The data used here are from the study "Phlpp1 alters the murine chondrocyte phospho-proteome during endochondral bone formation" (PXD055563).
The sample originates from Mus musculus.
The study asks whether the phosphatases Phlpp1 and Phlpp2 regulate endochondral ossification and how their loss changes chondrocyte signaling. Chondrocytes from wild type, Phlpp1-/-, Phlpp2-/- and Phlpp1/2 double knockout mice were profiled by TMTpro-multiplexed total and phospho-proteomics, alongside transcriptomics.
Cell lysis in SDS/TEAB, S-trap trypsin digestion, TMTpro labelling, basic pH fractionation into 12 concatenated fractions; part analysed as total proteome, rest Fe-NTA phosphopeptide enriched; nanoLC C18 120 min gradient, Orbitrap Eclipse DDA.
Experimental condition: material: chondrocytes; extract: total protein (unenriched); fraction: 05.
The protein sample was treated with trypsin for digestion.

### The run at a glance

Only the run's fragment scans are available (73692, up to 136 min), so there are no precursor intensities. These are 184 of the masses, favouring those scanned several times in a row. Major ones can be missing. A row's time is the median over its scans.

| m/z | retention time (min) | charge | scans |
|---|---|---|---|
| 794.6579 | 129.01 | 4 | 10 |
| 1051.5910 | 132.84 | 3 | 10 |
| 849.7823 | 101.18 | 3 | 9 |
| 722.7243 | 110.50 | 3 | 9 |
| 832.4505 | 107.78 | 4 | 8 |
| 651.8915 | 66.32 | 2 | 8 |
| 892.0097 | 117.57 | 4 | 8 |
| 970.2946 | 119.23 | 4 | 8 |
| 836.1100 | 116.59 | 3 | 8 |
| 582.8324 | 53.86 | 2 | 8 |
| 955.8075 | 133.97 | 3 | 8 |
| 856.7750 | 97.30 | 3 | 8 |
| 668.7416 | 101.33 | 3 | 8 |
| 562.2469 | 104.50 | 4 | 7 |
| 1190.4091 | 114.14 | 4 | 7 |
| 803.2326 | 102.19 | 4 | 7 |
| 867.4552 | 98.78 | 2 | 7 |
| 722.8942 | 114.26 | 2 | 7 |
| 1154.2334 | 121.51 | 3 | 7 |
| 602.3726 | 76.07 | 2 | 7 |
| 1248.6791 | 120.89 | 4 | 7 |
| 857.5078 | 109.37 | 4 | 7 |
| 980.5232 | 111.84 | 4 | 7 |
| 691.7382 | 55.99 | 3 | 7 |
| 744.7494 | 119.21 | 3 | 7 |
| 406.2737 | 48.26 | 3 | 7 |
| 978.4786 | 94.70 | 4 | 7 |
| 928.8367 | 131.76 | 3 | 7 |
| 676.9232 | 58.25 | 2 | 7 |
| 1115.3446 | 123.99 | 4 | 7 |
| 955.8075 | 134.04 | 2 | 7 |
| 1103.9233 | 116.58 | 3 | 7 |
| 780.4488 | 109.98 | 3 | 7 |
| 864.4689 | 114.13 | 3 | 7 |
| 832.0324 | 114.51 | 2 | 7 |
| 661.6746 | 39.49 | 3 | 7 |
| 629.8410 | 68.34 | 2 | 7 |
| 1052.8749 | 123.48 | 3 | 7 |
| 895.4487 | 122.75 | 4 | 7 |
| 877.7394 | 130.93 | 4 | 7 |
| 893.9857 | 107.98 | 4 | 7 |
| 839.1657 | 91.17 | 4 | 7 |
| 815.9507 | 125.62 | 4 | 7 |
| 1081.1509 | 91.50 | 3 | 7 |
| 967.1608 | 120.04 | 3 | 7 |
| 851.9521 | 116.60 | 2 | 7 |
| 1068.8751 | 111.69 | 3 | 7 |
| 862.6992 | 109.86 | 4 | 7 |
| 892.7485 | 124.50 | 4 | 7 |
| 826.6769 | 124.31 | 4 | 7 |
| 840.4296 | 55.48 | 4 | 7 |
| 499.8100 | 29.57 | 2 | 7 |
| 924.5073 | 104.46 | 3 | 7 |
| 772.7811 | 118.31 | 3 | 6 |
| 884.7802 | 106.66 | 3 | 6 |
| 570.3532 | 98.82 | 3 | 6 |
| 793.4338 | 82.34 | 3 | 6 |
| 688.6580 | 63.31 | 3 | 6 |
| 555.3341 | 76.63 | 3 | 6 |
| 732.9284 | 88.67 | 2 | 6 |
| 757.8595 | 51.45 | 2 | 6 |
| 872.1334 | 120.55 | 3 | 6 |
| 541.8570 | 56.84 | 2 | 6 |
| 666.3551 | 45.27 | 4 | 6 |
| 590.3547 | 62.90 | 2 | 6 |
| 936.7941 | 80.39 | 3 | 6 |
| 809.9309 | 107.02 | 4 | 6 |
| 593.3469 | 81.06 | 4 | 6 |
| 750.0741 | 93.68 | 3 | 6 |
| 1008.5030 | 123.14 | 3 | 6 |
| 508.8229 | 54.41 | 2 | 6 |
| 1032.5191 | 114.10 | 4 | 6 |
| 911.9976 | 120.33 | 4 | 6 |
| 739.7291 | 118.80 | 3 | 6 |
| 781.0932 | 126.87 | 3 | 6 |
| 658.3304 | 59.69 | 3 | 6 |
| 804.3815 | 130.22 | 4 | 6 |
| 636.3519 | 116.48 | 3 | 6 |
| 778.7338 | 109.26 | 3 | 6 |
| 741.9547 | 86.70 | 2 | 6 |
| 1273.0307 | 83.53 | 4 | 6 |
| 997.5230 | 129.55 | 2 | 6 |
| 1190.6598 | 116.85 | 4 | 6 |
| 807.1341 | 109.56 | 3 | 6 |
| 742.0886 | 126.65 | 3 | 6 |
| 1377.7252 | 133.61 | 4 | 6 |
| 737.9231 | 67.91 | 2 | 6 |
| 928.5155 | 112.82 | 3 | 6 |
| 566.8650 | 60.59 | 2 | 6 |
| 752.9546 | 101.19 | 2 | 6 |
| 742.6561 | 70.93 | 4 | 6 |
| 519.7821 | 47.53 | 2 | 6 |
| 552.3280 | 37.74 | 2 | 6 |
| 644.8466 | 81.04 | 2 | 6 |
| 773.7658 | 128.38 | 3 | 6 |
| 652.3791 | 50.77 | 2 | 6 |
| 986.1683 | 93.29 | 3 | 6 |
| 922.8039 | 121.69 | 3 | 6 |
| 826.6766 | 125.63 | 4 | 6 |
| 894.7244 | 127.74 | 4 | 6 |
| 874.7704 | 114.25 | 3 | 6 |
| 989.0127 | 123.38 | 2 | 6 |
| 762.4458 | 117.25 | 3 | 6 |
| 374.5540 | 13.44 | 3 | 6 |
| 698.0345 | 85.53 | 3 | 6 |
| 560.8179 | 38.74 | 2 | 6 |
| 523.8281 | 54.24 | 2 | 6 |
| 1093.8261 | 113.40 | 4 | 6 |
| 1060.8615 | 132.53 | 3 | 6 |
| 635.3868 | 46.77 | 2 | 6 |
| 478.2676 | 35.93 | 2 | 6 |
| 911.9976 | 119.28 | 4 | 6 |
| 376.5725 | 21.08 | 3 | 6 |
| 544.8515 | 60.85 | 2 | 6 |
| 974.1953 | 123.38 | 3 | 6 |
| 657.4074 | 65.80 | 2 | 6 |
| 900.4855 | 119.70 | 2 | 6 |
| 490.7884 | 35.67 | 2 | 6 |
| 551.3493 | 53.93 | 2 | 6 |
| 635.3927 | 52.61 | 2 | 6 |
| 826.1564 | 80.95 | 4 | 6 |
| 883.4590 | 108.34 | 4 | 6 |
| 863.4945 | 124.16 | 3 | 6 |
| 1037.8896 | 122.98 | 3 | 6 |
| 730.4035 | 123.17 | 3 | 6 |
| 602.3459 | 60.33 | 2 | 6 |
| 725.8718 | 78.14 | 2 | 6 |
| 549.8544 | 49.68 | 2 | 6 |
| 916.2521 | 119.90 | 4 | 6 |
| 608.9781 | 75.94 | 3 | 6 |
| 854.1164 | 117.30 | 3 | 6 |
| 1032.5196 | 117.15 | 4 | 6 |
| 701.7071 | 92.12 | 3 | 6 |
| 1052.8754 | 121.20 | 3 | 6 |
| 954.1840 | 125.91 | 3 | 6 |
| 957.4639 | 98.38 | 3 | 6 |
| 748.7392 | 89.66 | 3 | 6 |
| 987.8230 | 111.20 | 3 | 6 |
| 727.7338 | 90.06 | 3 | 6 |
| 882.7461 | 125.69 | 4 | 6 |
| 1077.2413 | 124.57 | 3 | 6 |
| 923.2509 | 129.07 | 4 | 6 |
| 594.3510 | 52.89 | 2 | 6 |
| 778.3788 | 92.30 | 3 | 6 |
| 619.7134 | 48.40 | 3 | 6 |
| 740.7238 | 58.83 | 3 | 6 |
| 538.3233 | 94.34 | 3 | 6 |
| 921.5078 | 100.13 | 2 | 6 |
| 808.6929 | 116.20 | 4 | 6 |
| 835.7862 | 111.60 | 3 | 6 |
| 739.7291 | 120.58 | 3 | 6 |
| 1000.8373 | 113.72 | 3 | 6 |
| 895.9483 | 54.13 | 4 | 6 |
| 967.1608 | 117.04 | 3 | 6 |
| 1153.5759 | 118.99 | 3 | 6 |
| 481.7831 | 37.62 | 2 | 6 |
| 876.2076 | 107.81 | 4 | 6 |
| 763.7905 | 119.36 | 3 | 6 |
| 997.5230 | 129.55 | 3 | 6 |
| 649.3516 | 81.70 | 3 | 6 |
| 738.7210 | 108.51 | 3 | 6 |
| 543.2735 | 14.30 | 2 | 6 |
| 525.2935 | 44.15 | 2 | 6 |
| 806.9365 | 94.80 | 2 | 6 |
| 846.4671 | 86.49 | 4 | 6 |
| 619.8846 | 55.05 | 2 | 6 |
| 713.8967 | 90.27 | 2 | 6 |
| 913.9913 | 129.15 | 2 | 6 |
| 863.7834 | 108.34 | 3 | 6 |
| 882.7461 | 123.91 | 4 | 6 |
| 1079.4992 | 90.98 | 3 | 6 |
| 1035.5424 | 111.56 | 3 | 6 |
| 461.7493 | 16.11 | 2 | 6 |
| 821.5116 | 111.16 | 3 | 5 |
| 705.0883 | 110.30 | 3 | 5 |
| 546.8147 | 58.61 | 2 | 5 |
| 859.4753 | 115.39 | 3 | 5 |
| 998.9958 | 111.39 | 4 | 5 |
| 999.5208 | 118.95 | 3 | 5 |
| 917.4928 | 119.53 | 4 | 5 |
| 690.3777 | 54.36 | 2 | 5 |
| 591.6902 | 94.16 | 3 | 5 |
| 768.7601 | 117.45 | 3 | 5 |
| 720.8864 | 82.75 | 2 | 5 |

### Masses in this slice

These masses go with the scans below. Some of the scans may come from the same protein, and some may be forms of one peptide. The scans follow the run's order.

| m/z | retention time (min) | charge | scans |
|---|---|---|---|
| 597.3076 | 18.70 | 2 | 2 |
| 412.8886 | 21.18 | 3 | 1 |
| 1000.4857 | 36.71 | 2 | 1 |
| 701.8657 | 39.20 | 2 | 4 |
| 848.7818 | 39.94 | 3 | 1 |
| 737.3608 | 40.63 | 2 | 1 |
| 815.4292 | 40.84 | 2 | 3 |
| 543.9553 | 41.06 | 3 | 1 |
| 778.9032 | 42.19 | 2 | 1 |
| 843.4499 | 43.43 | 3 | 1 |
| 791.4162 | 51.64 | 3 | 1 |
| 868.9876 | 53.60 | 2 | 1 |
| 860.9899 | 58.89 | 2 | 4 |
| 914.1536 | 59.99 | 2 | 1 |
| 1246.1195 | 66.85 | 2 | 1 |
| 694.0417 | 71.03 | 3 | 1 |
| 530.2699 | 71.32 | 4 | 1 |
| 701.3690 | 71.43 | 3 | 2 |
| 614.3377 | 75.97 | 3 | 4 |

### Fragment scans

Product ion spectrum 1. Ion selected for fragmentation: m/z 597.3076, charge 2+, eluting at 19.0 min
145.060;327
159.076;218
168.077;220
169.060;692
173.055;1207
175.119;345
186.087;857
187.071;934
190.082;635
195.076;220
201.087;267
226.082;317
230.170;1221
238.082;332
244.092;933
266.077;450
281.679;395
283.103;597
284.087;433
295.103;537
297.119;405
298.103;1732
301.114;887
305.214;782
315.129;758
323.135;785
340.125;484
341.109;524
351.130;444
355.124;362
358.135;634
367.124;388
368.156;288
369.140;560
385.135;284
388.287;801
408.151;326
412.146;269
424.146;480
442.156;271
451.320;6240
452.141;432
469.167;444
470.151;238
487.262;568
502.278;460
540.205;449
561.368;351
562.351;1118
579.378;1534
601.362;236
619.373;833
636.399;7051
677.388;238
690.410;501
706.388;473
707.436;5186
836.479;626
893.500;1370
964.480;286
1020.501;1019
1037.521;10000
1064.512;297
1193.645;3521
Top hit: GDQGEAGQK(tmtpro)
P(correct): 0.99
Source protein: Collagen alpha-1(II) chain (Col2a1, P28481)
Marked peaks:
145.060 a2
159.076 internal GE-CO
169.060 internal GE-H2O
173.055 b2
186.087 internal QG
187.071 internal GE
201.087 internal EA
244.092 internal DQ
283.103 b3-H2O
284.087 b3-NH3
297.119 internal QGE-H2O
301.114 b3
305.214 whole tag
315.129 internal QGE
340.125 b4-H2O
341.109 b4-NH3
358.135 b4
451.320 y1
469.167 b5-H2O
470.151 b5-NH3
502.278 y7-H2O(2+)
540.205 b6-H2O
561.368 y2-H2O
562.351 y2-NH3
579.378 y2
619.373 y3-NH3
636.399 y3
690.410 y4-NH3
707.436 y4
836.479 y5
893.500 y6

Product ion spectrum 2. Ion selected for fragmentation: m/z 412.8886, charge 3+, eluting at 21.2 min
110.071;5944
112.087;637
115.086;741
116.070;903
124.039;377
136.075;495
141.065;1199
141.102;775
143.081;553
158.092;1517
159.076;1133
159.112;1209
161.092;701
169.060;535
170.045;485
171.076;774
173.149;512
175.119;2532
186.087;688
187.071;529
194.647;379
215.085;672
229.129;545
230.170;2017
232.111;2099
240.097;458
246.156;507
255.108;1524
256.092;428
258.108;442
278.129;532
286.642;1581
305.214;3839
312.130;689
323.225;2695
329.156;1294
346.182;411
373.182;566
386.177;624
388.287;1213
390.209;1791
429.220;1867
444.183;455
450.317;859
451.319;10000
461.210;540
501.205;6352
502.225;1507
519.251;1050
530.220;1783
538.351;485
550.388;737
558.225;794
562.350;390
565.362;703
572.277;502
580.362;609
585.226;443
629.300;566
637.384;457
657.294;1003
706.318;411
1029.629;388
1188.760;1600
Top hit: GDRGDVGEK(tmtpro)
P(correct): 0.99
Source protein: Collagen alpha-1(II) chain (Col2a1, P28481)
Marked peaks:
112.087 R-NH3 immonium
305.214 whole tag
312.130 b3-NH3
329.156 b3
386.177 b4
444.183 internal DRGD
451.319 y1
501.205 b5
562.350 y2-H2O
580.362 y2
629.300 a7
637.384 y3
657.294 b7

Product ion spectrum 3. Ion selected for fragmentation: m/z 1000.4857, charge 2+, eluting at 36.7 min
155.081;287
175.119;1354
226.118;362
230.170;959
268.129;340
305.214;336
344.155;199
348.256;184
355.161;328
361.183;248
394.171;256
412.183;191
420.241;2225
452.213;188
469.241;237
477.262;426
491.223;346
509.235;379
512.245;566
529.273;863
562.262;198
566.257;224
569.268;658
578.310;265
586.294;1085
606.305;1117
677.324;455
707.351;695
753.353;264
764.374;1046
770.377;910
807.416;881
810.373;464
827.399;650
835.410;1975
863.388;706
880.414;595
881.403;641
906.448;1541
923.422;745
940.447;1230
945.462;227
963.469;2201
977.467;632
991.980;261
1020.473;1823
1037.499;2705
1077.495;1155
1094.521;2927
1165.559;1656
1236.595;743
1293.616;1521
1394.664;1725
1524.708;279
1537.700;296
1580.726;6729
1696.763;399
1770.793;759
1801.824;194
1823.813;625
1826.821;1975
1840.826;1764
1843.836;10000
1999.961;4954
Top hit: (tmtpro)-DGETGAAGPP(ox)GPSGPAGER
P(correct): 0.90
Source protein: Collagen alpha-1(II) chain (Col2a1, P28481)
Marked peaks:
155.081 internal GP
175.119 y1
226.118 internal AGP
268.129 internal GPP(ox)
305.214 whole tag
344.155 y3-NH3
355.161 internal P(ox)GPS
361.183 y3
412.183 internal P(ox)GPSG
420.241 b1
452.213 internal PP(ox)GPS
477.262 b2
509.235 internal PP(ox)GPSG
512.245 y5-NH3
529.273 y5
569.268 y6-NH3
578.310 a3
586.294 y6
606.305 b3
707.351 b4
753.353 y8-NH3
764.374 b5
770.377 y8
807.416 a6
810.373 y9-NH3
827.399 y9
835.410 b6
906.448 b7
923.422 y10-NH3
940.447 y10
945.462 b8-H2O
963.469 b8
991.980 precursor-NH3(2+)
1020.473 y11-NH3
1037.499 y11
1077.495 y12-NH3
1094.521 y12
1165.559 y13
1236.595 y14
1293.616 y15
1394.664 y16
1580.726 y18
1999.961 precursor

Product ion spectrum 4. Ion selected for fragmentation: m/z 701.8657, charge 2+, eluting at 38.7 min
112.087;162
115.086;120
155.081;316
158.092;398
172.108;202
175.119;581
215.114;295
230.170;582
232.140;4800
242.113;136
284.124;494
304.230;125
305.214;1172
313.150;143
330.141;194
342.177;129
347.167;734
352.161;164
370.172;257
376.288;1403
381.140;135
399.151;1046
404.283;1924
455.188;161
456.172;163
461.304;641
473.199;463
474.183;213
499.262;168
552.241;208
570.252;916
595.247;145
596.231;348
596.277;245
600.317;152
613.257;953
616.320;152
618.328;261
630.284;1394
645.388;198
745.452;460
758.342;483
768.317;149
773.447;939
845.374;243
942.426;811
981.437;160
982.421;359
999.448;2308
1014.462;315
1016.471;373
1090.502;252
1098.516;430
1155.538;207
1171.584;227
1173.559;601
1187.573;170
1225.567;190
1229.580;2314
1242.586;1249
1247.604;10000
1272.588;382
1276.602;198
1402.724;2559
Top hit: (tmtpro)-VGPSGAPGEDGR
P(correct): 0.99
Source protein: Collagen alpha-1(II) chain (Col2a1, P28481)
Marked peaks:
112.087 R-NH3 immonium
158.092 y1-NH3
175.119 y1
215.114 y2-NH3
232.140 y2
242.113 internal GPS
284.124 internal PGE
305.214 whole tag
313.150 internal PSGA
330.141 y3-NH3
347.167 y3
376.288 a1
399.151 internal PGED
404.283 b1
456.172 internal PGEDG
461.304 b2
613.257 y6-NH3
630.284 y6
645.388 b4
745.452 a6
758.342 y8
773.447 b6
845.374 y9
942.426 y10
981.437 y11-H2O
982.421 y11-NH3
999.448 y11
1171.584 b10
1402.724 precursor

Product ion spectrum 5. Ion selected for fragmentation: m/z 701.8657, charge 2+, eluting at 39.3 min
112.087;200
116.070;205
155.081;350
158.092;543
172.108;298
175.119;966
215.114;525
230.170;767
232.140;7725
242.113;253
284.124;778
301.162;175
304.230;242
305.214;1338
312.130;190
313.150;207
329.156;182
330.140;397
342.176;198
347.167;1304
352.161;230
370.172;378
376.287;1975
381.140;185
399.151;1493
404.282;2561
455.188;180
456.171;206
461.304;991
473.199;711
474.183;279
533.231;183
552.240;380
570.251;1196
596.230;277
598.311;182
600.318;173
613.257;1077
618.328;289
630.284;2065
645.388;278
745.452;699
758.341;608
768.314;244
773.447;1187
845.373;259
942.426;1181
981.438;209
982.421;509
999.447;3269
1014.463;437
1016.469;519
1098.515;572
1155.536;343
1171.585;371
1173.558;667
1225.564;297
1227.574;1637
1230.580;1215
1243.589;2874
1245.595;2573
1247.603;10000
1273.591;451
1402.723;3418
The same precursor as scan 4. The peaks in common include scan 4's y1, y2, y3, y6, y8, y9, y10 and y11.
Top hit: (tmtpro)-VGPSGAPGEDGR
P(correct): 0.99
Source protein: Collagen alpha-1(II) chain (Col2a1, P28481)
Marked peaks:
112.087 R-NH3 immonium
155.081 internal GP
158.092 y1-NH3
175.119 y1
215.114 y2-NH3
232.140 y2
242.113 internal GPS
284.124 internal PGE
305.214 whole tag
313.150 internal PSGA
329.156 y3-H2O
330.140 y3-NH3
347.167 y3
376.287 a1
399.151 internal PGED
404.282 b1
456.171 internal PGEDG
461.304 b2
533.231 y5
613.257 y6-NH3
630.284 y6
645.388 b4
745.452 a6
758.341 y8
773.447 b6
845.373 y9
942.426 y10
981.438 y11-H2O
982.421 y11-NH3
999.447 y11
1171.585 b10
1402.723 precursor

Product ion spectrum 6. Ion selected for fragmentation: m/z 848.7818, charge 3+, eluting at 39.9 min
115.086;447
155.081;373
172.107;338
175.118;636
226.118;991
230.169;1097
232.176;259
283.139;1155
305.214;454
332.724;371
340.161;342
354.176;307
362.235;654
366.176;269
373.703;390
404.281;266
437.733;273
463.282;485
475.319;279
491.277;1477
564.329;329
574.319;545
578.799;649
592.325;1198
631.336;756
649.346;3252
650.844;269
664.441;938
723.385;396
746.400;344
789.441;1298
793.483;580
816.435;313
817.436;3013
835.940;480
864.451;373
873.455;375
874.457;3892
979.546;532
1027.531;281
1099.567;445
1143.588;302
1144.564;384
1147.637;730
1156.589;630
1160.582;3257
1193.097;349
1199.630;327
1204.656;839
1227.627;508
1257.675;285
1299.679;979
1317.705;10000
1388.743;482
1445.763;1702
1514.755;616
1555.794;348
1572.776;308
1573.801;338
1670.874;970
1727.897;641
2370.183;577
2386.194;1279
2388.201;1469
Top hit: (tmtpro)-GETGPAGPQGAP(ox)GPAGEEGK(tmtpro)R
P(correct): 0.90
Source protein: Collagen alpha-1(II) chain (Col2a1, P28481)
Marked peaks:
155.081 internal GP
175.118 y1
226.118 internal PQ
283.139 internal GPQ
305.214 whole tag
332.724 y3(2+)
340.161 internal GPQG
354.176 internal AGPQ
362.235 b1
463.282 a2
491.277 b2
564.329 a3
574.319 y8(2+)
592.325 b3
631.336 b4-H2O
649.346 b4
650.844 y10-NH3(2+)
664.441 y3
723.385 y12(2+)
746.400 b5
789.441 a6
793.483 y4
817.436 b6
835.940 y14(2+)
864.451 y15(2+)
874.457 b7
979.546 y6
1027.531 y19(2+)
1099.567 b9
1147.637 y8
1156.589 b10
1199.630 a11
1204.656 y9
1227.627 b11
1317.705 y10
1388.743 y11
1445.763 y12
1670.874 y14
1727.897 y15

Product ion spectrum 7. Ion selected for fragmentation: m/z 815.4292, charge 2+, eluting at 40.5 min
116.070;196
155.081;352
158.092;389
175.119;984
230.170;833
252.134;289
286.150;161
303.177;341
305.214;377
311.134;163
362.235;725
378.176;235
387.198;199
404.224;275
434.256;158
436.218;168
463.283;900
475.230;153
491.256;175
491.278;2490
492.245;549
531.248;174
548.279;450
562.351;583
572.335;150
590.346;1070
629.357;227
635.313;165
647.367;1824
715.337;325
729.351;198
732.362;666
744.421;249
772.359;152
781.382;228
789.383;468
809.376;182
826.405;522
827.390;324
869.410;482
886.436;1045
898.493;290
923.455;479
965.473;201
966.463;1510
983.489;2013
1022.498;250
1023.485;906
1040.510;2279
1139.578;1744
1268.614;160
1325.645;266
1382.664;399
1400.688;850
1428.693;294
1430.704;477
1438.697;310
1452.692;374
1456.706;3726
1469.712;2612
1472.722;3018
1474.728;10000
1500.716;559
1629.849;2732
Top hit: (tmtpro)-GEVGPPGPSGSTGAR
P(correct): 0.99
Source protein: Collagen alpha-1(II) chain (Col2a1, P28481)
Marked peaks:
155.081 internal GP
158.092 y1-NH3
175.119 y1
252.134 internal GPP
286.150 y3-NH3
303.177 y3
305.214 whole tag
362.235 b1
387.198 y4-NH3
404.224 y4
436.218 internal PPGPS
463.283 a2
491.256 y5
491.278 b2
492.245 y11(2+)
531.248 y6-NH3
548.279 y6
562.351 a3
572.335 b3-H2O
590.346 b3
629.357 b4-H2O
635.313 y7
647.367 b4
715.337 y8-NH3
732.362 y8
744.421 b5
772.359 y9-NH3
789.383 y9
869.410 y10-NH3
886.436 y10
898.493 b7
965.473 y11-H2O
966.463 y11-NH3
983.489 y11
1022.498 y12-H2O
1023.485 y12-NH3
1040.510 y12
1139.578 y13
1268.614 y14
1629.849 precursor

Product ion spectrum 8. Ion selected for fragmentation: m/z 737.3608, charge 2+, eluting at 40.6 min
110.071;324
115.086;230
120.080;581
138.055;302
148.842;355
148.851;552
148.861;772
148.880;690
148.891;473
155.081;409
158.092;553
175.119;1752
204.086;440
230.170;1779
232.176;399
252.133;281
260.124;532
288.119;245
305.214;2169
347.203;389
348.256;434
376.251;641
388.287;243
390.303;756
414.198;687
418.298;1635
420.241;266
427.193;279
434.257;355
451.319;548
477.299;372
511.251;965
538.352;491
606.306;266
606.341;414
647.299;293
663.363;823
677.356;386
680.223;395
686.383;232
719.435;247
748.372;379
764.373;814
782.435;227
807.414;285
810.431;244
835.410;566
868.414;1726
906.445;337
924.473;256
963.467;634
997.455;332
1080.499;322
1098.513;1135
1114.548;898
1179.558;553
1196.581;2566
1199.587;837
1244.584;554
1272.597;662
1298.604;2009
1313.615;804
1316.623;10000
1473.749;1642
Compared with scan 3, this peptide measures about 526.25 Da lighter. The peaks in common include that scan's b1, b3, b5, b6, b7 and b8. Shifted by that mass: that scan's y10 to 414.198 (y5 here), y11 to 511.251 (y6 here), y16 to 868.414 (y11 here).
Top hit: (tmtpro)-DGETGAAGPPGPSG
P(correct): 0.99
Source protein: Collagen alpha-1(II) chain (Col2a1, P28481)
Marked peaks:
260.124 y3
305.214 whole tag
414.198 y5
420.241 b1
511.251 y6
606.306 b3
764.373 b5
807.414 a6
835.410 b6
868.414 y11
906.445 b7
963.467 b8
997.455 y12
1196.581 b11-H2O

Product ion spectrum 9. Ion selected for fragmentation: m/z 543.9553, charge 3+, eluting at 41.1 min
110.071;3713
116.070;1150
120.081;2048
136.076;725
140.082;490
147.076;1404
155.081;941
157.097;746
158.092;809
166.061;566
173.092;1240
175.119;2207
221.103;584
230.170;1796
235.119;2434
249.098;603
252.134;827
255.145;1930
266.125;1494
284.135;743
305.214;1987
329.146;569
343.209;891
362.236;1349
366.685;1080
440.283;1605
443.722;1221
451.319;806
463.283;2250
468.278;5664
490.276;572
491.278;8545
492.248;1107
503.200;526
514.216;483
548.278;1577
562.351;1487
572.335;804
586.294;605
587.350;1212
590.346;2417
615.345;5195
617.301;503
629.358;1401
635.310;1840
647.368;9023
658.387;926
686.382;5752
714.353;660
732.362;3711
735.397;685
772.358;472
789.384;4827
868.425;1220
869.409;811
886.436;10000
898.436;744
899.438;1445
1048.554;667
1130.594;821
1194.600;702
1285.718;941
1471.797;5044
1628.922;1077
The same neutral mass as scan 7, in a different charge state. The peaks in common include that scan's b4, y1, y6, y7, y8, y9, y10 and y11(2+).
Top hit: (tmtpro)-GEVGPPGPSGSTGAR
P(correct): 0.99
Source protein: Collagen alpha-1(II) chain (Col2a1, P28481)
Marked peaks:
155.081 internal GP
157.097 internal VG
158.092 y1-NH3
175.119 y1
252.134 internal GPP
305.214 whole tag
329.146 internal PSGS
362.236 b1
366.685 y8(2+)
443.722 y10(2+)
463.283 a2
491.278 b2
492.248 y11(2+)
548.278 y6
562.351 a3
572.335 b3-H2O
590.346 b3
617.301 y7-H2O
629.358 b4-H2O
635.310 y7
647.368 b4
714.353 y8-H2O
732.362 y8
772.358 y9-NH3
789.384 y9
868.425 y10-H2O
869.409 y10-NH3
886.436 y10
Looks chimeric with: (tmtpro)-LGVRPSQGGEAPR [z=3] - y3 343.209, y6 586.294, y9 898.436, b10 1285.718

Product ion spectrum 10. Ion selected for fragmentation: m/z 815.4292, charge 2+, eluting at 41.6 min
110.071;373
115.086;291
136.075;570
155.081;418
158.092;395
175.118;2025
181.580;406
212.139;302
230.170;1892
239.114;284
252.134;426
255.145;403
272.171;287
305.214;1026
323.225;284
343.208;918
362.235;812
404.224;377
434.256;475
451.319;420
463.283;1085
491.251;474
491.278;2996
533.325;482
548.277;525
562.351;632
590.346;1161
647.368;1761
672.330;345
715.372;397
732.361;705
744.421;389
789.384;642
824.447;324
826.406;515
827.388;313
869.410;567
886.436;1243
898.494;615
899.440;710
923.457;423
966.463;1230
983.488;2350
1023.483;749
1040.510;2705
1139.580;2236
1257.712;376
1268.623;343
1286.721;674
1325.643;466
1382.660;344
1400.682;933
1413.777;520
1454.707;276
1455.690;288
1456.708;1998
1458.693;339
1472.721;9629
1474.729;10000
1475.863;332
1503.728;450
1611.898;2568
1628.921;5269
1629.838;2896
The same precursor as scan 7. Shared peaks include that scan's y5, y6, y8, y9, y10, y11, y12 and y14.
Top hit: (tmtpro)-GEVGPPGPSGSTGAR
P(correct): 0.99
Source protein: Collagen alpha-1(II) chain (Col2a1, P28481)
Marked peaks:
158.092 y1-NH3
175.118 y1
252.134 internal GPP
305.214 whole tag
362.235 b1
404.224 y4
463.283 a2
491.251 y5
491.278 b2
548.277 y6
562.351 a3
590.346 b3
647.368 b4
732.361 y8
744.421 b5
789.384 y9
869.410 y10-NH3
886.436 y10
898.494 b7
966.463 y11-NH3
983.488 y11
1023.483 y12-NH3
1040.510 y12
1268.623 y14
1629.838 precursor

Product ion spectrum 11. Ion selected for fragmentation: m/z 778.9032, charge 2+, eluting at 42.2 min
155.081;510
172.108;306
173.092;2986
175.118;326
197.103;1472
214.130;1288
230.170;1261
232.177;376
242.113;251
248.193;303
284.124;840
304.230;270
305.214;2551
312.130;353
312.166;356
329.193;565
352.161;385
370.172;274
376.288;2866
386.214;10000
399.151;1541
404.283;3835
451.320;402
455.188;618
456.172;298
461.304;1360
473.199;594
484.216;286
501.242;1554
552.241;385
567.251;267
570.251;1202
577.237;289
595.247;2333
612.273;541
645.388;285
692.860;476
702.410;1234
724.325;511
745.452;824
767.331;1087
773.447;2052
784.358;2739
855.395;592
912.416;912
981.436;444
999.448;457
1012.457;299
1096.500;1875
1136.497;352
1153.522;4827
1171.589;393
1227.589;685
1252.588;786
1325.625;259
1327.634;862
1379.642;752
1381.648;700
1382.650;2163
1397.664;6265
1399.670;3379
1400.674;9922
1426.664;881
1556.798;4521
Against scan 4, the neutral mass is about 154.08 Da heavier. Recurring here: scan 4's b1, b2, b4, b6 and b10. Shifted by that mass: scan 4's y1 to 329.193 (y3 here), y2 to 386.214 (y4 here), y3 to 501.242 (y5 here), y6 to 784.358 (y8 here), y8 to 912.416 (y10 here).
Top hit: (tmtpro)-VGPSGAPGEDGRPG
P(correct): 0.99
Source protein: Collagen alpha-1(II) chain (Col2a1, P28481)
Marked peaks:
155.081 y2-H2O
173.092 y2
214.130 internal GR
242.113 internal GPS
284.124 internal PGE
305.214 whole tag
312.166 y3-NH3
329.193 y3
376.288 a1
386.214 y4
399.151 internal PGED
404.283 b1
456.172 internal PGEDG
461.304 b2
484.216 y5-NH3
501.242 y5
612.273 y6-H2O
645.388 b4
692.860 b12(2+)
702.410 b5
745.452 a6
767.331 y8-NH3
773.447 b6
784.358 y8
855.395 y9
912.416 y10
981.436 y11-H2O
999.448 y11
1096.500 y12
1136.497 y13-NH3
1153.522 y13
1171.589 b10
1556.798 precursor

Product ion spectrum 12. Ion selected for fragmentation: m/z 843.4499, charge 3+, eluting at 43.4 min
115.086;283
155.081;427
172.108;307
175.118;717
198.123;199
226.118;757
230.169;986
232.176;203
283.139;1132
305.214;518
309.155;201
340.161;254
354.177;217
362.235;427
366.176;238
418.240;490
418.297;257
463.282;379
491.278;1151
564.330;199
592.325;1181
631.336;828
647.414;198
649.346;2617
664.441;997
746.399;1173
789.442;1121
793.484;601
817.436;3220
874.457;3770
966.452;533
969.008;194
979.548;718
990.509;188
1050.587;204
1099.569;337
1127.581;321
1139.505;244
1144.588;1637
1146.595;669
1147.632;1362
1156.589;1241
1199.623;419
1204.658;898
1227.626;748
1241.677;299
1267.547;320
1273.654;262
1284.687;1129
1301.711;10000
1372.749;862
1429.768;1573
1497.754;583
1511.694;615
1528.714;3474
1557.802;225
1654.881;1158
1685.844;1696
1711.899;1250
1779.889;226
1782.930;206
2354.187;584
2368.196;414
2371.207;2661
Compared with scan 6, the neutral mass is about 16.00 Da lighter. Recurring here: scan 6's b10, b11, y1, y3, y4, y6, y8 and y9. Moved by the same mass: scan 6's y10 to 1301.711, y11 to 1372.749, y12 to 1429.768, y14 to 1654.881, y15 to 1711.899.
Top hit: (tmtpro)-GETGPAGPQGAPGPAGEEGK(tmtpro)R
P(correct): 0.99
Source protein: Collagen alpha-1(II) chain (Col2a1, P28481)
Marked peaks:
155.081 internal GP
175.118 y1
198.123 internal PQ-CO
226.118 internal PQ
283.139 internal GPQ
305.214 whole tag
340.161 internal GPQG
354.177 internal AGPQ
362.235 b1
463.282 a2
491.278 b2
564.330 a3
592.325 b3
631.336 b4-H2O
647.414 y3-NH3
649.346 b4
664.441 y3
746.399 b5
789.442 a6
793.484 y4
817.436 b6
874.457 b7
969.008 y18(2+)
979.548 y6
1050.587 y7
1099.569 b9
1147.632 y8
1156.589 b10
1204.658 y9
1227.626 b11
1284.687 y10-NH3
1301.711 y10
1372.749 y11
1429.768 y12
1654.881 y14
1711.899 y15
1782.930 y16

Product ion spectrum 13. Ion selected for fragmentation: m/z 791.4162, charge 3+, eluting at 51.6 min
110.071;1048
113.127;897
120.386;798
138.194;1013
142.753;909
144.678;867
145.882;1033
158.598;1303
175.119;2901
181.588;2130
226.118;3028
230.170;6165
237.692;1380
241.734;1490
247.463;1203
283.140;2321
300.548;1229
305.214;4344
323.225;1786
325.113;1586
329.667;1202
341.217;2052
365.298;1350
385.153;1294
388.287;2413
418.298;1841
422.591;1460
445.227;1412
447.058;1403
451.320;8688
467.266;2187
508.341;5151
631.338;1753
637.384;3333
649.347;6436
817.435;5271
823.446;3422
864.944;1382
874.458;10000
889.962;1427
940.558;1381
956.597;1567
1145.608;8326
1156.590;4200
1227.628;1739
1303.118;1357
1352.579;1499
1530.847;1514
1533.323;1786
Compared with scan 12, this peptide measures about 156.10 Da lighter. Recurring here: scan 12's b4, b6, b7, b10 and b11. Moved by the same mass: scan 12's y3 to 508.341 (y2 here), y4 to 637.384 (y3 here), y6 to 823.446 (y5 here), y10 to 1145.608 (y9 here).
Top hit: (tmtpro)-GETGPAGPQGAPGPAGEEGK(tmtpro)
P(correct): 0.90
Source protein: Collagen alpha-1(II) chain (Col2a1, P28481)
Marked peaks:
226.118 internal PQ
283.140 internal GPQ
305.214 whole tag
451.320 y1
508.341 y2
631.338 b4-H2O
637.384 y3
649.347 b4
817.435 b6
823.446 y5
874.458 b7
1145.608 y9
1156.590 b10
1227.628 b11

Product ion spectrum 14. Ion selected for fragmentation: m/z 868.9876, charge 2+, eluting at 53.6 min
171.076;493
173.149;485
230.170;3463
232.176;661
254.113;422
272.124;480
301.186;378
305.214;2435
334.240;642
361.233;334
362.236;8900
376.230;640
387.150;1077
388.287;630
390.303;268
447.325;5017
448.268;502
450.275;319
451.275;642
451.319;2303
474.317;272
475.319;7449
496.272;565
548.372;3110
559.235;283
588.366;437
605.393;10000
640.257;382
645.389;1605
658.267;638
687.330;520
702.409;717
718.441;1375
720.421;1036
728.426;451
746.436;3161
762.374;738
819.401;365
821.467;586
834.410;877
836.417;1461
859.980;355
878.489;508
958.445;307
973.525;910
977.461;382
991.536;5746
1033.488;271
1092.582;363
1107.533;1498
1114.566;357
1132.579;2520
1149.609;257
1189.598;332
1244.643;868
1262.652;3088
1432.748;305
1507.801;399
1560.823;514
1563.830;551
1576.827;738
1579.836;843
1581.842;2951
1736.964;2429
Top hit: (tmtpro)-GLP(ox)GTP(ox)GTDGPK(tmtpro)
P(correct): 0.90
Source protein: Collagen alpha-1(II) chain (Col2a1, P28481)
Marked peaks:
171.076 internal P(ox)G
254.113 internal P(ox)GT-H2O
272.124 internal P(ox)GT
305.214 whole tag
334.240 a1
362.236 b1
387.150 internal P(ox)GTD
447.325 a2
451.319 y1
475.319 b2
496.272 y7(2+)
548.372 y2
588.366 b3
605.393 y3
645.389 b4
702.409 y4-H2O
718.441 a5
720.421 y4
728.426 b5-H2O
746.436 b5
821.467 y5
859.980 precursor-H2O(2+)
878.489 y6
973.525 y7-H2O
991.536 y7
1092.582 y8
1114.566 b9-H2O
1132.579 b9
1149.609 y9
1189.598 b10
1244.643 y10-H2O
1262.652 y10
1736.964 precursor

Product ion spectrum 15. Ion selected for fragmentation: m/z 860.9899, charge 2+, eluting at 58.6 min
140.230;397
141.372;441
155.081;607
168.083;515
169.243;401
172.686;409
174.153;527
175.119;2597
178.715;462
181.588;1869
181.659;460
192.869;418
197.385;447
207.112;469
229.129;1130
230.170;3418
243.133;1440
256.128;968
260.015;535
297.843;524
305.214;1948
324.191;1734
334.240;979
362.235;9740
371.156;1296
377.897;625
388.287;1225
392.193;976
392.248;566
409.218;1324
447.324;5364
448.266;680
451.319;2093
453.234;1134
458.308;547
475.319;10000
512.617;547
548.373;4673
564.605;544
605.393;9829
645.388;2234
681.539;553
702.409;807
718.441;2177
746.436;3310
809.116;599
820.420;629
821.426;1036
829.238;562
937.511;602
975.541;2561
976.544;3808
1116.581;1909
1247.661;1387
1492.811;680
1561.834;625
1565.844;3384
Against scan 14, this peptide measures about 16.00 Da lighter. The peaks in common include that scan's b1, b2, b4, b5, y1, y2 and y3. Moved by the same mass: that scan's b9 to 1116.581, y7 to 975.541.
Top hit: (tmtpro)-GLP(ox)GTPGTDGPK(tmtpro)
P(correct): 0.75
Source protein: Collagen alpha-1(II) chain (Col2a1, P28481), if the peptide is right
Marked peaks:
155.081 internal PG
256.128 internal GTP
305.214 whole tag
334.240 a1
362.235 b1
371.156 internal PGTD
447.324 a2
451.319 y1
475.319 b2
548.373 y2
605.393 y3
645.388 b4
702.409 y4-H2O
718.441 a5
746.436 b5
975.541 y7
1116.581 b9

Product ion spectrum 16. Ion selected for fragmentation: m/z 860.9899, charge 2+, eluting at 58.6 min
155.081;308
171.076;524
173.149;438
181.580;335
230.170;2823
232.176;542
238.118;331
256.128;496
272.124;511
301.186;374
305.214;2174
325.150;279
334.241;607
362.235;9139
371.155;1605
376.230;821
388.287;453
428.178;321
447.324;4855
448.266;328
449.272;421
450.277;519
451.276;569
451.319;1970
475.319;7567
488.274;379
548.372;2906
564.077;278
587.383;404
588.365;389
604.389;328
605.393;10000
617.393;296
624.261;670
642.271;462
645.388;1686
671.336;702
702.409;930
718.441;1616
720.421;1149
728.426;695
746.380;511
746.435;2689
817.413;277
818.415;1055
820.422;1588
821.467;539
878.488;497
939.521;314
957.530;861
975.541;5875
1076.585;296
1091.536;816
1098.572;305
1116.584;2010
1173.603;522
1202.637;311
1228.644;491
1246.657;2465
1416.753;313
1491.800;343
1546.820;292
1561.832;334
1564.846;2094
Compared with scan 14, the neutral mass is about 16.00 Da lighter. Recurring here: that scan's b4, b5, y1, y2, y3, y4, y5 and y6. Moved by the same mass, divided by the ion's charge: scan 14's b9 to 1116.584, b10 to 1173.603, y7 to 975.541, y7(2+) to 488.274, y8 to 1076.585.
Top hit: (tmtpro)-GLP(ox)GTPGTDGPK(tmtpro)
P(correct): 0.75
Source protein: Collagen alpha-1(II) chain (Col2a1, P28481), if the peptide is right
Marked peaks:
155.081 internal PG
171.076 internal P(ox)G
238.118 internal GTP-H2O
256.128 internal GTP
272.124 internal P(ox)GT
305.214 whole tag
334.241 a1
362.235 b1
371.155 internal PGTD
428.178 internal PGTDG
447.324 a2
451.319 y1
475.319 b2
488.274 y7(2+)
548.372 y2
587.383 y3-H2O
588.365 b3
605.393 y3
617.393 a4
645.388 b4
702.409 y4-H2O
718.441 a5
720.421 y4
728.426 b5-H2O
746.435 b5
821.467 y5
878.488 y6
957.530 y7-H2O
975.541 y7
1076.585 y8
1098.572 b9-H2O
1116.584 b9
1173.603 b10
1228.644 y10-H2O
1246.657 y10

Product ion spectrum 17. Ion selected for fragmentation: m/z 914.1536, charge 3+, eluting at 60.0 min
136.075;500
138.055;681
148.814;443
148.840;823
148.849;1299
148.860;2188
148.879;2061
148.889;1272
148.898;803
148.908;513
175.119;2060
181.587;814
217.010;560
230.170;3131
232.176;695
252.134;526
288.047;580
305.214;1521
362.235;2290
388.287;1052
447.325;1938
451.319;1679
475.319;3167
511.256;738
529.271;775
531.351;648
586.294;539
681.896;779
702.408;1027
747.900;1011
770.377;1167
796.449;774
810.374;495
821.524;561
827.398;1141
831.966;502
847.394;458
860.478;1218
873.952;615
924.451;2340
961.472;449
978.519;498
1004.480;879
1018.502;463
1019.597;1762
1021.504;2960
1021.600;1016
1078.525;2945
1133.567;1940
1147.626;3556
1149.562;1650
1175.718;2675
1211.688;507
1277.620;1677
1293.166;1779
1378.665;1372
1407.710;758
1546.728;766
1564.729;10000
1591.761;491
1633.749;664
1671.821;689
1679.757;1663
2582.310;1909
Against scan 3, this peptide measures about 740.48 Da heavier. Recurring here: that scan's y1, y5, y6, y8 and y9.
Top hit: (tmtpro)-GLPGK(tmtpro)DGETGAAGPPGPSGPAGER
P(correct): 0.99
Source protein: Collagen alpha-1(II) chain (Col2a1, P28481)
Marked peaks:
175.119 y1
252.134 internal GPP
305.214 whole tag
362.235 b1
447.325 a2
475.319 b2
511.256 y11(2+)
529.271 y5
531.351 b5(2+)
586.294 y6
681.896 b8(2+)
702.408 internal PGK(tmtpro)D
770.377 y8
796.449 b11(2+)
810.374 y9-NH3
827.398 y9
831.966 b12(2+)
860.478 b13(2+)
924.451 y10
1004.480 y11-NH3
1021.504 y11
1078.525 y12
1133.567 y22(2+)
1149.562 y13
1277.620 y15
1378.665 y16
1546.728 y18-H2O
1564.729 y18
1679.757 y19

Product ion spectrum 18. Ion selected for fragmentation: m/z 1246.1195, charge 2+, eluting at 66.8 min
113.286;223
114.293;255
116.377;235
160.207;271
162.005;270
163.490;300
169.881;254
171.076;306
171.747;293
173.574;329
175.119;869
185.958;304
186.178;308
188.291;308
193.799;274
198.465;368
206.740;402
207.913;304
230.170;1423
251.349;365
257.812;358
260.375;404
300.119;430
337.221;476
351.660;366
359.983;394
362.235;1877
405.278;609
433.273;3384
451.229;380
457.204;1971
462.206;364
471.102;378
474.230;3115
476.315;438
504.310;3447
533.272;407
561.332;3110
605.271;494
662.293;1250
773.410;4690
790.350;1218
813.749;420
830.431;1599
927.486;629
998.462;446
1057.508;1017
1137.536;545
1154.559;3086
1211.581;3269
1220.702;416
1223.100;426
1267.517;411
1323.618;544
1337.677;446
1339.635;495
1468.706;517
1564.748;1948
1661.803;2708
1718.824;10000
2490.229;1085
Top hit: (tmtpro)-GAAGPDGPPGAQGPPGLQGMP(ox)GER
P(correct): 0.85
Lower-ranked matches: (tmtpro)-GAAGPDGPPGAQGPPGLQGM(ox)PGER, 0.15
The doubt is over which residue is modified.
Source protein: Collagen alpha-1(II) chain (Col2a1, P28481)
Marked peaks (best match):
171.076 internal P(ox)G
175.119 y1
300.119 internal P(ox)GE
362.235 b1
405.278 a2
433.273 b2
451.229 internal PPGAQ
457.204 y4-NH3
474.230 y4
476.315 a3
504.310 b3
561.332 b4
605.271 y5
662.293 y6
773.410 b6
790.350 y7
830.431 b7
927.486 b8
1057.508 y10
1137.536 y11-NH3
1154.559 y11
1211.581 y12
1337.677 b13
1339.635 y13
1564.748 y16
1661.803 y17
1718.824 y18

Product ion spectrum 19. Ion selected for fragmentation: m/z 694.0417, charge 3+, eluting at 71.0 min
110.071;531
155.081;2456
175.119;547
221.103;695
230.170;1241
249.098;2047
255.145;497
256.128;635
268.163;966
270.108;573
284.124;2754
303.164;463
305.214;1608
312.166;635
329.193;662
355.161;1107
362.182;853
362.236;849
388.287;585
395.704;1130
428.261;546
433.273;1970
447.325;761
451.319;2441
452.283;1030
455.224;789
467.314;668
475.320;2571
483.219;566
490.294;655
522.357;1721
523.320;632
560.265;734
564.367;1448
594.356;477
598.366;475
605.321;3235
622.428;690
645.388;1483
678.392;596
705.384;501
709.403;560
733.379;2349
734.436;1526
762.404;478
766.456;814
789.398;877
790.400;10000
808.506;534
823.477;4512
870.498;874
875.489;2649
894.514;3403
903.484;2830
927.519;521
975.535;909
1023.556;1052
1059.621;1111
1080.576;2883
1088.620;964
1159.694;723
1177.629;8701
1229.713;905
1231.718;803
Top hit: (tmtpro)-QGDQGIPGEAGAPGLVGPR
P(correct): 0.99
Source protein: Collagen alpha-1(II) chain (Col2a1, P28481)
Marked peaks:
155.081 internal PG
175.119 y1
255.145 y2-NH3
268.163 internal GIP
284.124 internal PGE
305.214 whole tag
312.166 y3-NH3
329.193 y3
355.161 internal PGEA
428.261 y4
433.273 b1
483.219 internal PGEAGA
490.294 b2
598.366 y6
605.321 b3
678.392 y7-NH3
705.384 a4
733.379 b4
762.404 a5
766.456 y8
790.400 b5
823.477 y9
875.489 a6
894.514 y10
903.484 b6
1023.556 y11
1080.576 y12
1177.629 y13

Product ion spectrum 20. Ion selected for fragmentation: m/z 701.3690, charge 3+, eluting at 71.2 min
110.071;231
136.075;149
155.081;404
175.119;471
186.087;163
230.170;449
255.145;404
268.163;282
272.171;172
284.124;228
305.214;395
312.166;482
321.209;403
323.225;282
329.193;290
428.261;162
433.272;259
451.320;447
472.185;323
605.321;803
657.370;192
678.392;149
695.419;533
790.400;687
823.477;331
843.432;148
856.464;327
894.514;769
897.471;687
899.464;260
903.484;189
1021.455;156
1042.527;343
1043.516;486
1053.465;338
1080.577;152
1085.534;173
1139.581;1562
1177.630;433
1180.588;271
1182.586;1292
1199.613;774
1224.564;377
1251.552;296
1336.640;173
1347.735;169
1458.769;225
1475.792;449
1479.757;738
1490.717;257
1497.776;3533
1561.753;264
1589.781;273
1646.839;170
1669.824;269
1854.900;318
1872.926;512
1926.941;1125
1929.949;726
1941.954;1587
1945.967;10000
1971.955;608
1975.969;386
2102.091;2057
Against scan 19, the neutral mass is about 21.98 Da heavier. Recurring here: scan 19's b3, b5, b6, y1, y3, y4, y9 and y10. Moved by the same mass: scan 19's y13 to 1199.613.
Top hit: (tmtpro)-QGDQGIPGEAGAPGLVGPR + a sodium ion in place of a proton (+21.982 Da) (site open)
P(correct): 0.90
Source protein: Collagen alpha-1(II) chain (Col2a1, P28481)
Marked peaks:
175.119 y1
255.145 y2-NH3
268.163 internal GIP
272.171 y2
305.214 whole tag
312.166 y3-NH3
329.193 y3
428.261 y4
433.272 b1
605.321 b3
678.392 y7-NH3
695.419 y7
790.400 b5
823.477 y9
894.514 y10
903.484 b6
1085.534 y12-NH3
1182.586 y13-NH3
1199.613 y13
1336.640 b11
1479.757 y16-H2O
1497.776 y16
1561.753 b14
1669.824 y18
2102.091 precursor

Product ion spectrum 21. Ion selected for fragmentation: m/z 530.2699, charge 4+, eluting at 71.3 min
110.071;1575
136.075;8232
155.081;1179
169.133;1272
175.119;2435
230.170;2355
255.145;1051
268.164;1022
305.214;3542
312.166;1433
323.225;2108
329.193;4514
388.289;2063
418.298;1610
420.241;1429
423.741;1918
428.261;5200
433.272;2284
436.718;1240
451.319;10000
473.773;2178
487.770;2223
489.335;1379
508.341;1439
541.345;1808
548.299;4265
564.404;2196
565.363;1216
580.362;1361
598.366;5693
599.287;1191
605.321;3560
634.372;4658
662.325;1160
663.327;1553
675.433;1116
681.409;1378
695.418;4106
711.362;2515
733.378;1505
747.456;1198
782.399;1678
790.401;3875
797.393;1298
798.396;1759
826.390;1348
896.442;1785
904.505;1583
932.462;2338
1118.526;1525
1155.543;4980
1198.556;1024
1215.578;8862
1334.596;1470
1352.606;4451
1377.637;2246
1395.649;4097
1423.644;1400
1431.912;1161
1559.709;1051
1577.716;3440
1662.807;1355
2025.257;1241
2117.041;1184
Against scan 19, the neutral mass is about 37.95 Da heavier. Shared peaks include that scan's b1, b3, b4, b5, y1, y3, y4 and y6. Shifted by that mass: scan 19's y12 to 1118.526, y13 to 1215.578.
Top hit: (tmtpro)-QGDQGIPGEAGAPGLVGPR and a calcium ion in place of two protons (+37.947 Da), position not fixed by the fragments
P(correct): 0.90
Source protein: Collagen alpha-1(II) chain (Col2a1, P28481)
Marked peaks:
175.119 y1
255.145 y2-NH3
268.164 internal GIP
305.214 whole tag
312.166 y3-NH3
329.193 y3
428.261 y4
433.272 b1
541.345 y5
598.366 y6
599.287 y13-H2O(2+)
605.321 b3
695.418 y7
733.378 b4
790.401 b5
1118.526 y12
1198.556 y13-NH3
1215.578 y13
1334.596 b11-H2O
1352.606 b11
1395.649 a12
1423.644 b12
1559.709 b14-H2O
1577.716 b14

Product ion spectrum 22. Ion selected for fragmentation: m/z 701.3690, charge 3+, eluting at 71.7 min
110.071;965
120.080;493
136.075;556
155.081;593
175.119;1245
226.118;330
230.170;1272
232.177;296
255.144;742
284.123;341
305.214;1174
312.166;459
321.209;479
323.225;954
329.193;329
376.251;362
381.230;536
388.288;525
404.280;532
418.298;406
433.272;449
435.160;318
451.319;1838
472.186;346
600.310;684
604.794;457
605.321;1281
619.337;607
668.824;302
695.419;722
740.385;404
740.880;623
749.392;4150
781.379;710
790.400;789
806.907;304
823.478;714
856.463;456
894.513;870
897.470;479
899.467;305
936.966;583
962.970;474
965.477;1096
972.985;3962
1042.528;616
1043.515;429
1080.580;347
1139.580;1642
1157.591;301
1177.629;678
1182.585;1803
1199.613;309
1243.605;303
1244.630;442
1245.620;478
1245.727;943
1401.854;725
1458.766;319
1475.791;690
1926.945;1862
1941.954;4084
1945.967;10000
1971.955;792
Same precursor as scan 20. Recurring here: that scan's b3, b5, y1, y3, y7, y9, y10 and y13.
Top hit: (tmtpro)-QGDQGIPGEAGAPGLVGPR + a sodium ion in place of a proton (+21.982 Da) (site open)
P(correct): 0.90
Source protein: Collagen alpha-1(II) chain (Col2a1, P28481)
Marked peaks:
175.119 y1
226.118 internal GAP
255.144 y2-NH3
305.214 whole tag
312.166 y3-NH3
329.193 y3
433.272 b1
600.310 y13(2+)
605.321 b3
695.419 y7
740.385 y16-H2O(2+)
740.880 y16-NH3(2+)
749.392 y16(2+)
790.400 b5
806.907 y17(2+)
823.478 y9
894.513 y10
1182.585 y13-NH3
1199.613 y13

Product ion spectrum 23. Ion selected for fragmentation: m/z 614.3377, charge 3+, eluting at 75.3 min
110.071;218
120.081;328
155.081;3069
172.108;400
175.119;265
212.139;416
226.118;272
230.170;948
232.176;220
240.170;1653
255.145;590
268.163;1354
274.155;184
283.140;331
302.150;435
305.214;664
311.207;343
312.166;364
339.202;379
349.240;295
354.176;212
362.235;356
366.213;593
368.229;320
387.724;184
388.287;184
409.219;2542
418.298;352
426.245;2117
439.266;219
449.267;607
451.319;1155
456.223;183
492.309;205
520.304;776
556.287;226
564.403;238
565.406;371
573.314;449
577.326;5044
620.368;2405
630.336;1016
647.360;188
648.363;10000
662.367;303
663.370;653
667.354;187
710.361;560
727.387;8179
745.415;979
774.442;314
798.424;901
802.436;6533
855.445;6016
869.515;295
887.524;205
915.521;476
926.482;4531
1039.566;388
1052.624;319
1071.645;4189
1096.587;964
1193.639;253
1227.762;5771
Top hit: (tmtpro)-GSAGAPGIAGAPGFPGPR
P(correct): 0.99
Source protein: Collagen alpha-1(II) chain (Col2a1, P28481)
Marked peaks:
120.081 F immonium
155.081 internal PG
175.119 y1
226.118 internal GAP
255.145 y2-NH3
268.163 internal PGI
283.140 internal GAPG
302.150 internal PGF
305.214 whole tag
312.166 y3-NH3
339.202 internal APGI
362.235 b1
409.219 y4-NH3
426.245 y4
449.267 b2
456.223 internal PGFPG
492.309 a3
520.304 b3
556.287 y5-NH3
573.314 y5
577.326 b4
620.368 a5
630.336 y6
648.363 b5
710.361 y7-NH3
727.387 y7
745.415 b6
774.442 a7
798.424 y8
802.436 b7
855.445 y9
887.524 a8
915.521 b8
926.482 y10
1039.566 y11
1096.587 y12
1193.639 y13

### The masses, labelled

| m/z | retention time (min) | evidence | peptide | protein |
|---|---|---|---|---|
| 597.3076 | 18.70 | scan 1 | GDQGEAGQK(tmtpro) | Col2a1 |
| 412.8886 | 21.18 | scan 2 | GDRGDVGEK(tmtpro) | Col2a1 |
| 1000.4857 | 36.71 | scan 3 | (tmtpro)-DGETGAAGPP(ox)GPSGPAGER | Col2a1 |
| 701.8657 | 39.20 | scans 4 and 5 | (tmtpro)-VGPSGAPGEDGR | Col2a1 |
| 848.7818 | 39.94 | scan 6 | (tmtpro)-GETGPAGPQGAP(ox)GPAGEEGK(tmtpro)R | Col2a1 |
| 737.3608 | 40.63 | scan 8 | (tmtpro)-DGETGAAGPPGPSG | Col2a1 |
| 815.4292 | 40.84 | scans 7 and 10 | (tmtpro)-GEVGPPGPSGSTGAR | Col2a1 |
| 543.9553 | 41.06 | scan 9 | (tmtpro)-GEVGPPGPSGSTGAR | Col2a1 |
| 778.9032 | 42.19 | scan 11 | (tmtpro)-VGPSGAPGEDGRPG | Col2a1 |
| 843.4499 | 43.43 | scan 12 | (tmtpro)-GETGPAGPQGAPGPAGEEGK(tmtpro)R | Col2a1 |
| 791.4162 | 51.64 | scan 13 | (tmtpro)-GETGPAGPQGAPGPAGEEGK(tmtpro) | Col2a1 |
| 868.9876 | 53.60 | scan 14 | (tmtpro)-GLP(ox)GTP(ox)GTDGPK(tmtpro) | Col2a1 |
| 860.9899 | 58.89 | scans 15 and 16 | (tmtpro)-GLP(ox)GTPGTDGPK(tmtpro) (uncertain) | Col2a1, if the peptide is right |
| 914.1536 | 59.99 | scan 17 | (tmtpro)-GLPGK(tmtpro)DGETGAAGPPGPSGPAGER | Col2a1 |
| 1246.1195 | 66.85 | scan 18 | (tmtpro)-GAAGPDGPPGAQGPPGLQGMP(ox)GER (site uncertain) | Col2a1 |
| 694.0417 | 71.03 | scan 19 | (tmtpro)-QGDQGIPGEAGAPGLVGPR | Col2a1 |
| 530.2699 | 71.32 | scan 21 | (tmtpro)-QGDQGIPGEAGAPGLVGPR with a calcium ion in place of two protons (+37.947 Da) (unlocalised) | Col2a1 |
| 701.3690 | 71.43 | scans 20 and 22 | (tmtpro)-QGDQGIPGEAGAPGLVGPR with a sodium ion in place of a proton (+21.982 Da); the site is not settled | Col2a1 |
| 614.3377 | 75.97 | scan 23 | (tmtpro)-GSAGAPGIAGAPGFPGPR | Col2a1 |

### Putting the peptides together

- Scans 1, 2, 3, 4, 5, 6, 7, 8, 9, 10, 11, 12, 13, 14, 17, 18, 19, 20, 21, 22 and 23: 14 peptides of Collagen alpha-1(II) chain (Col2a1, P28481). These scans cover residues 420-437, 471-491, 575-588, 630-653, 680-698, 720-755, 765-773, 804-818 and 849-857 of its 1487 residues. Scans 15 and 16 may belong here too.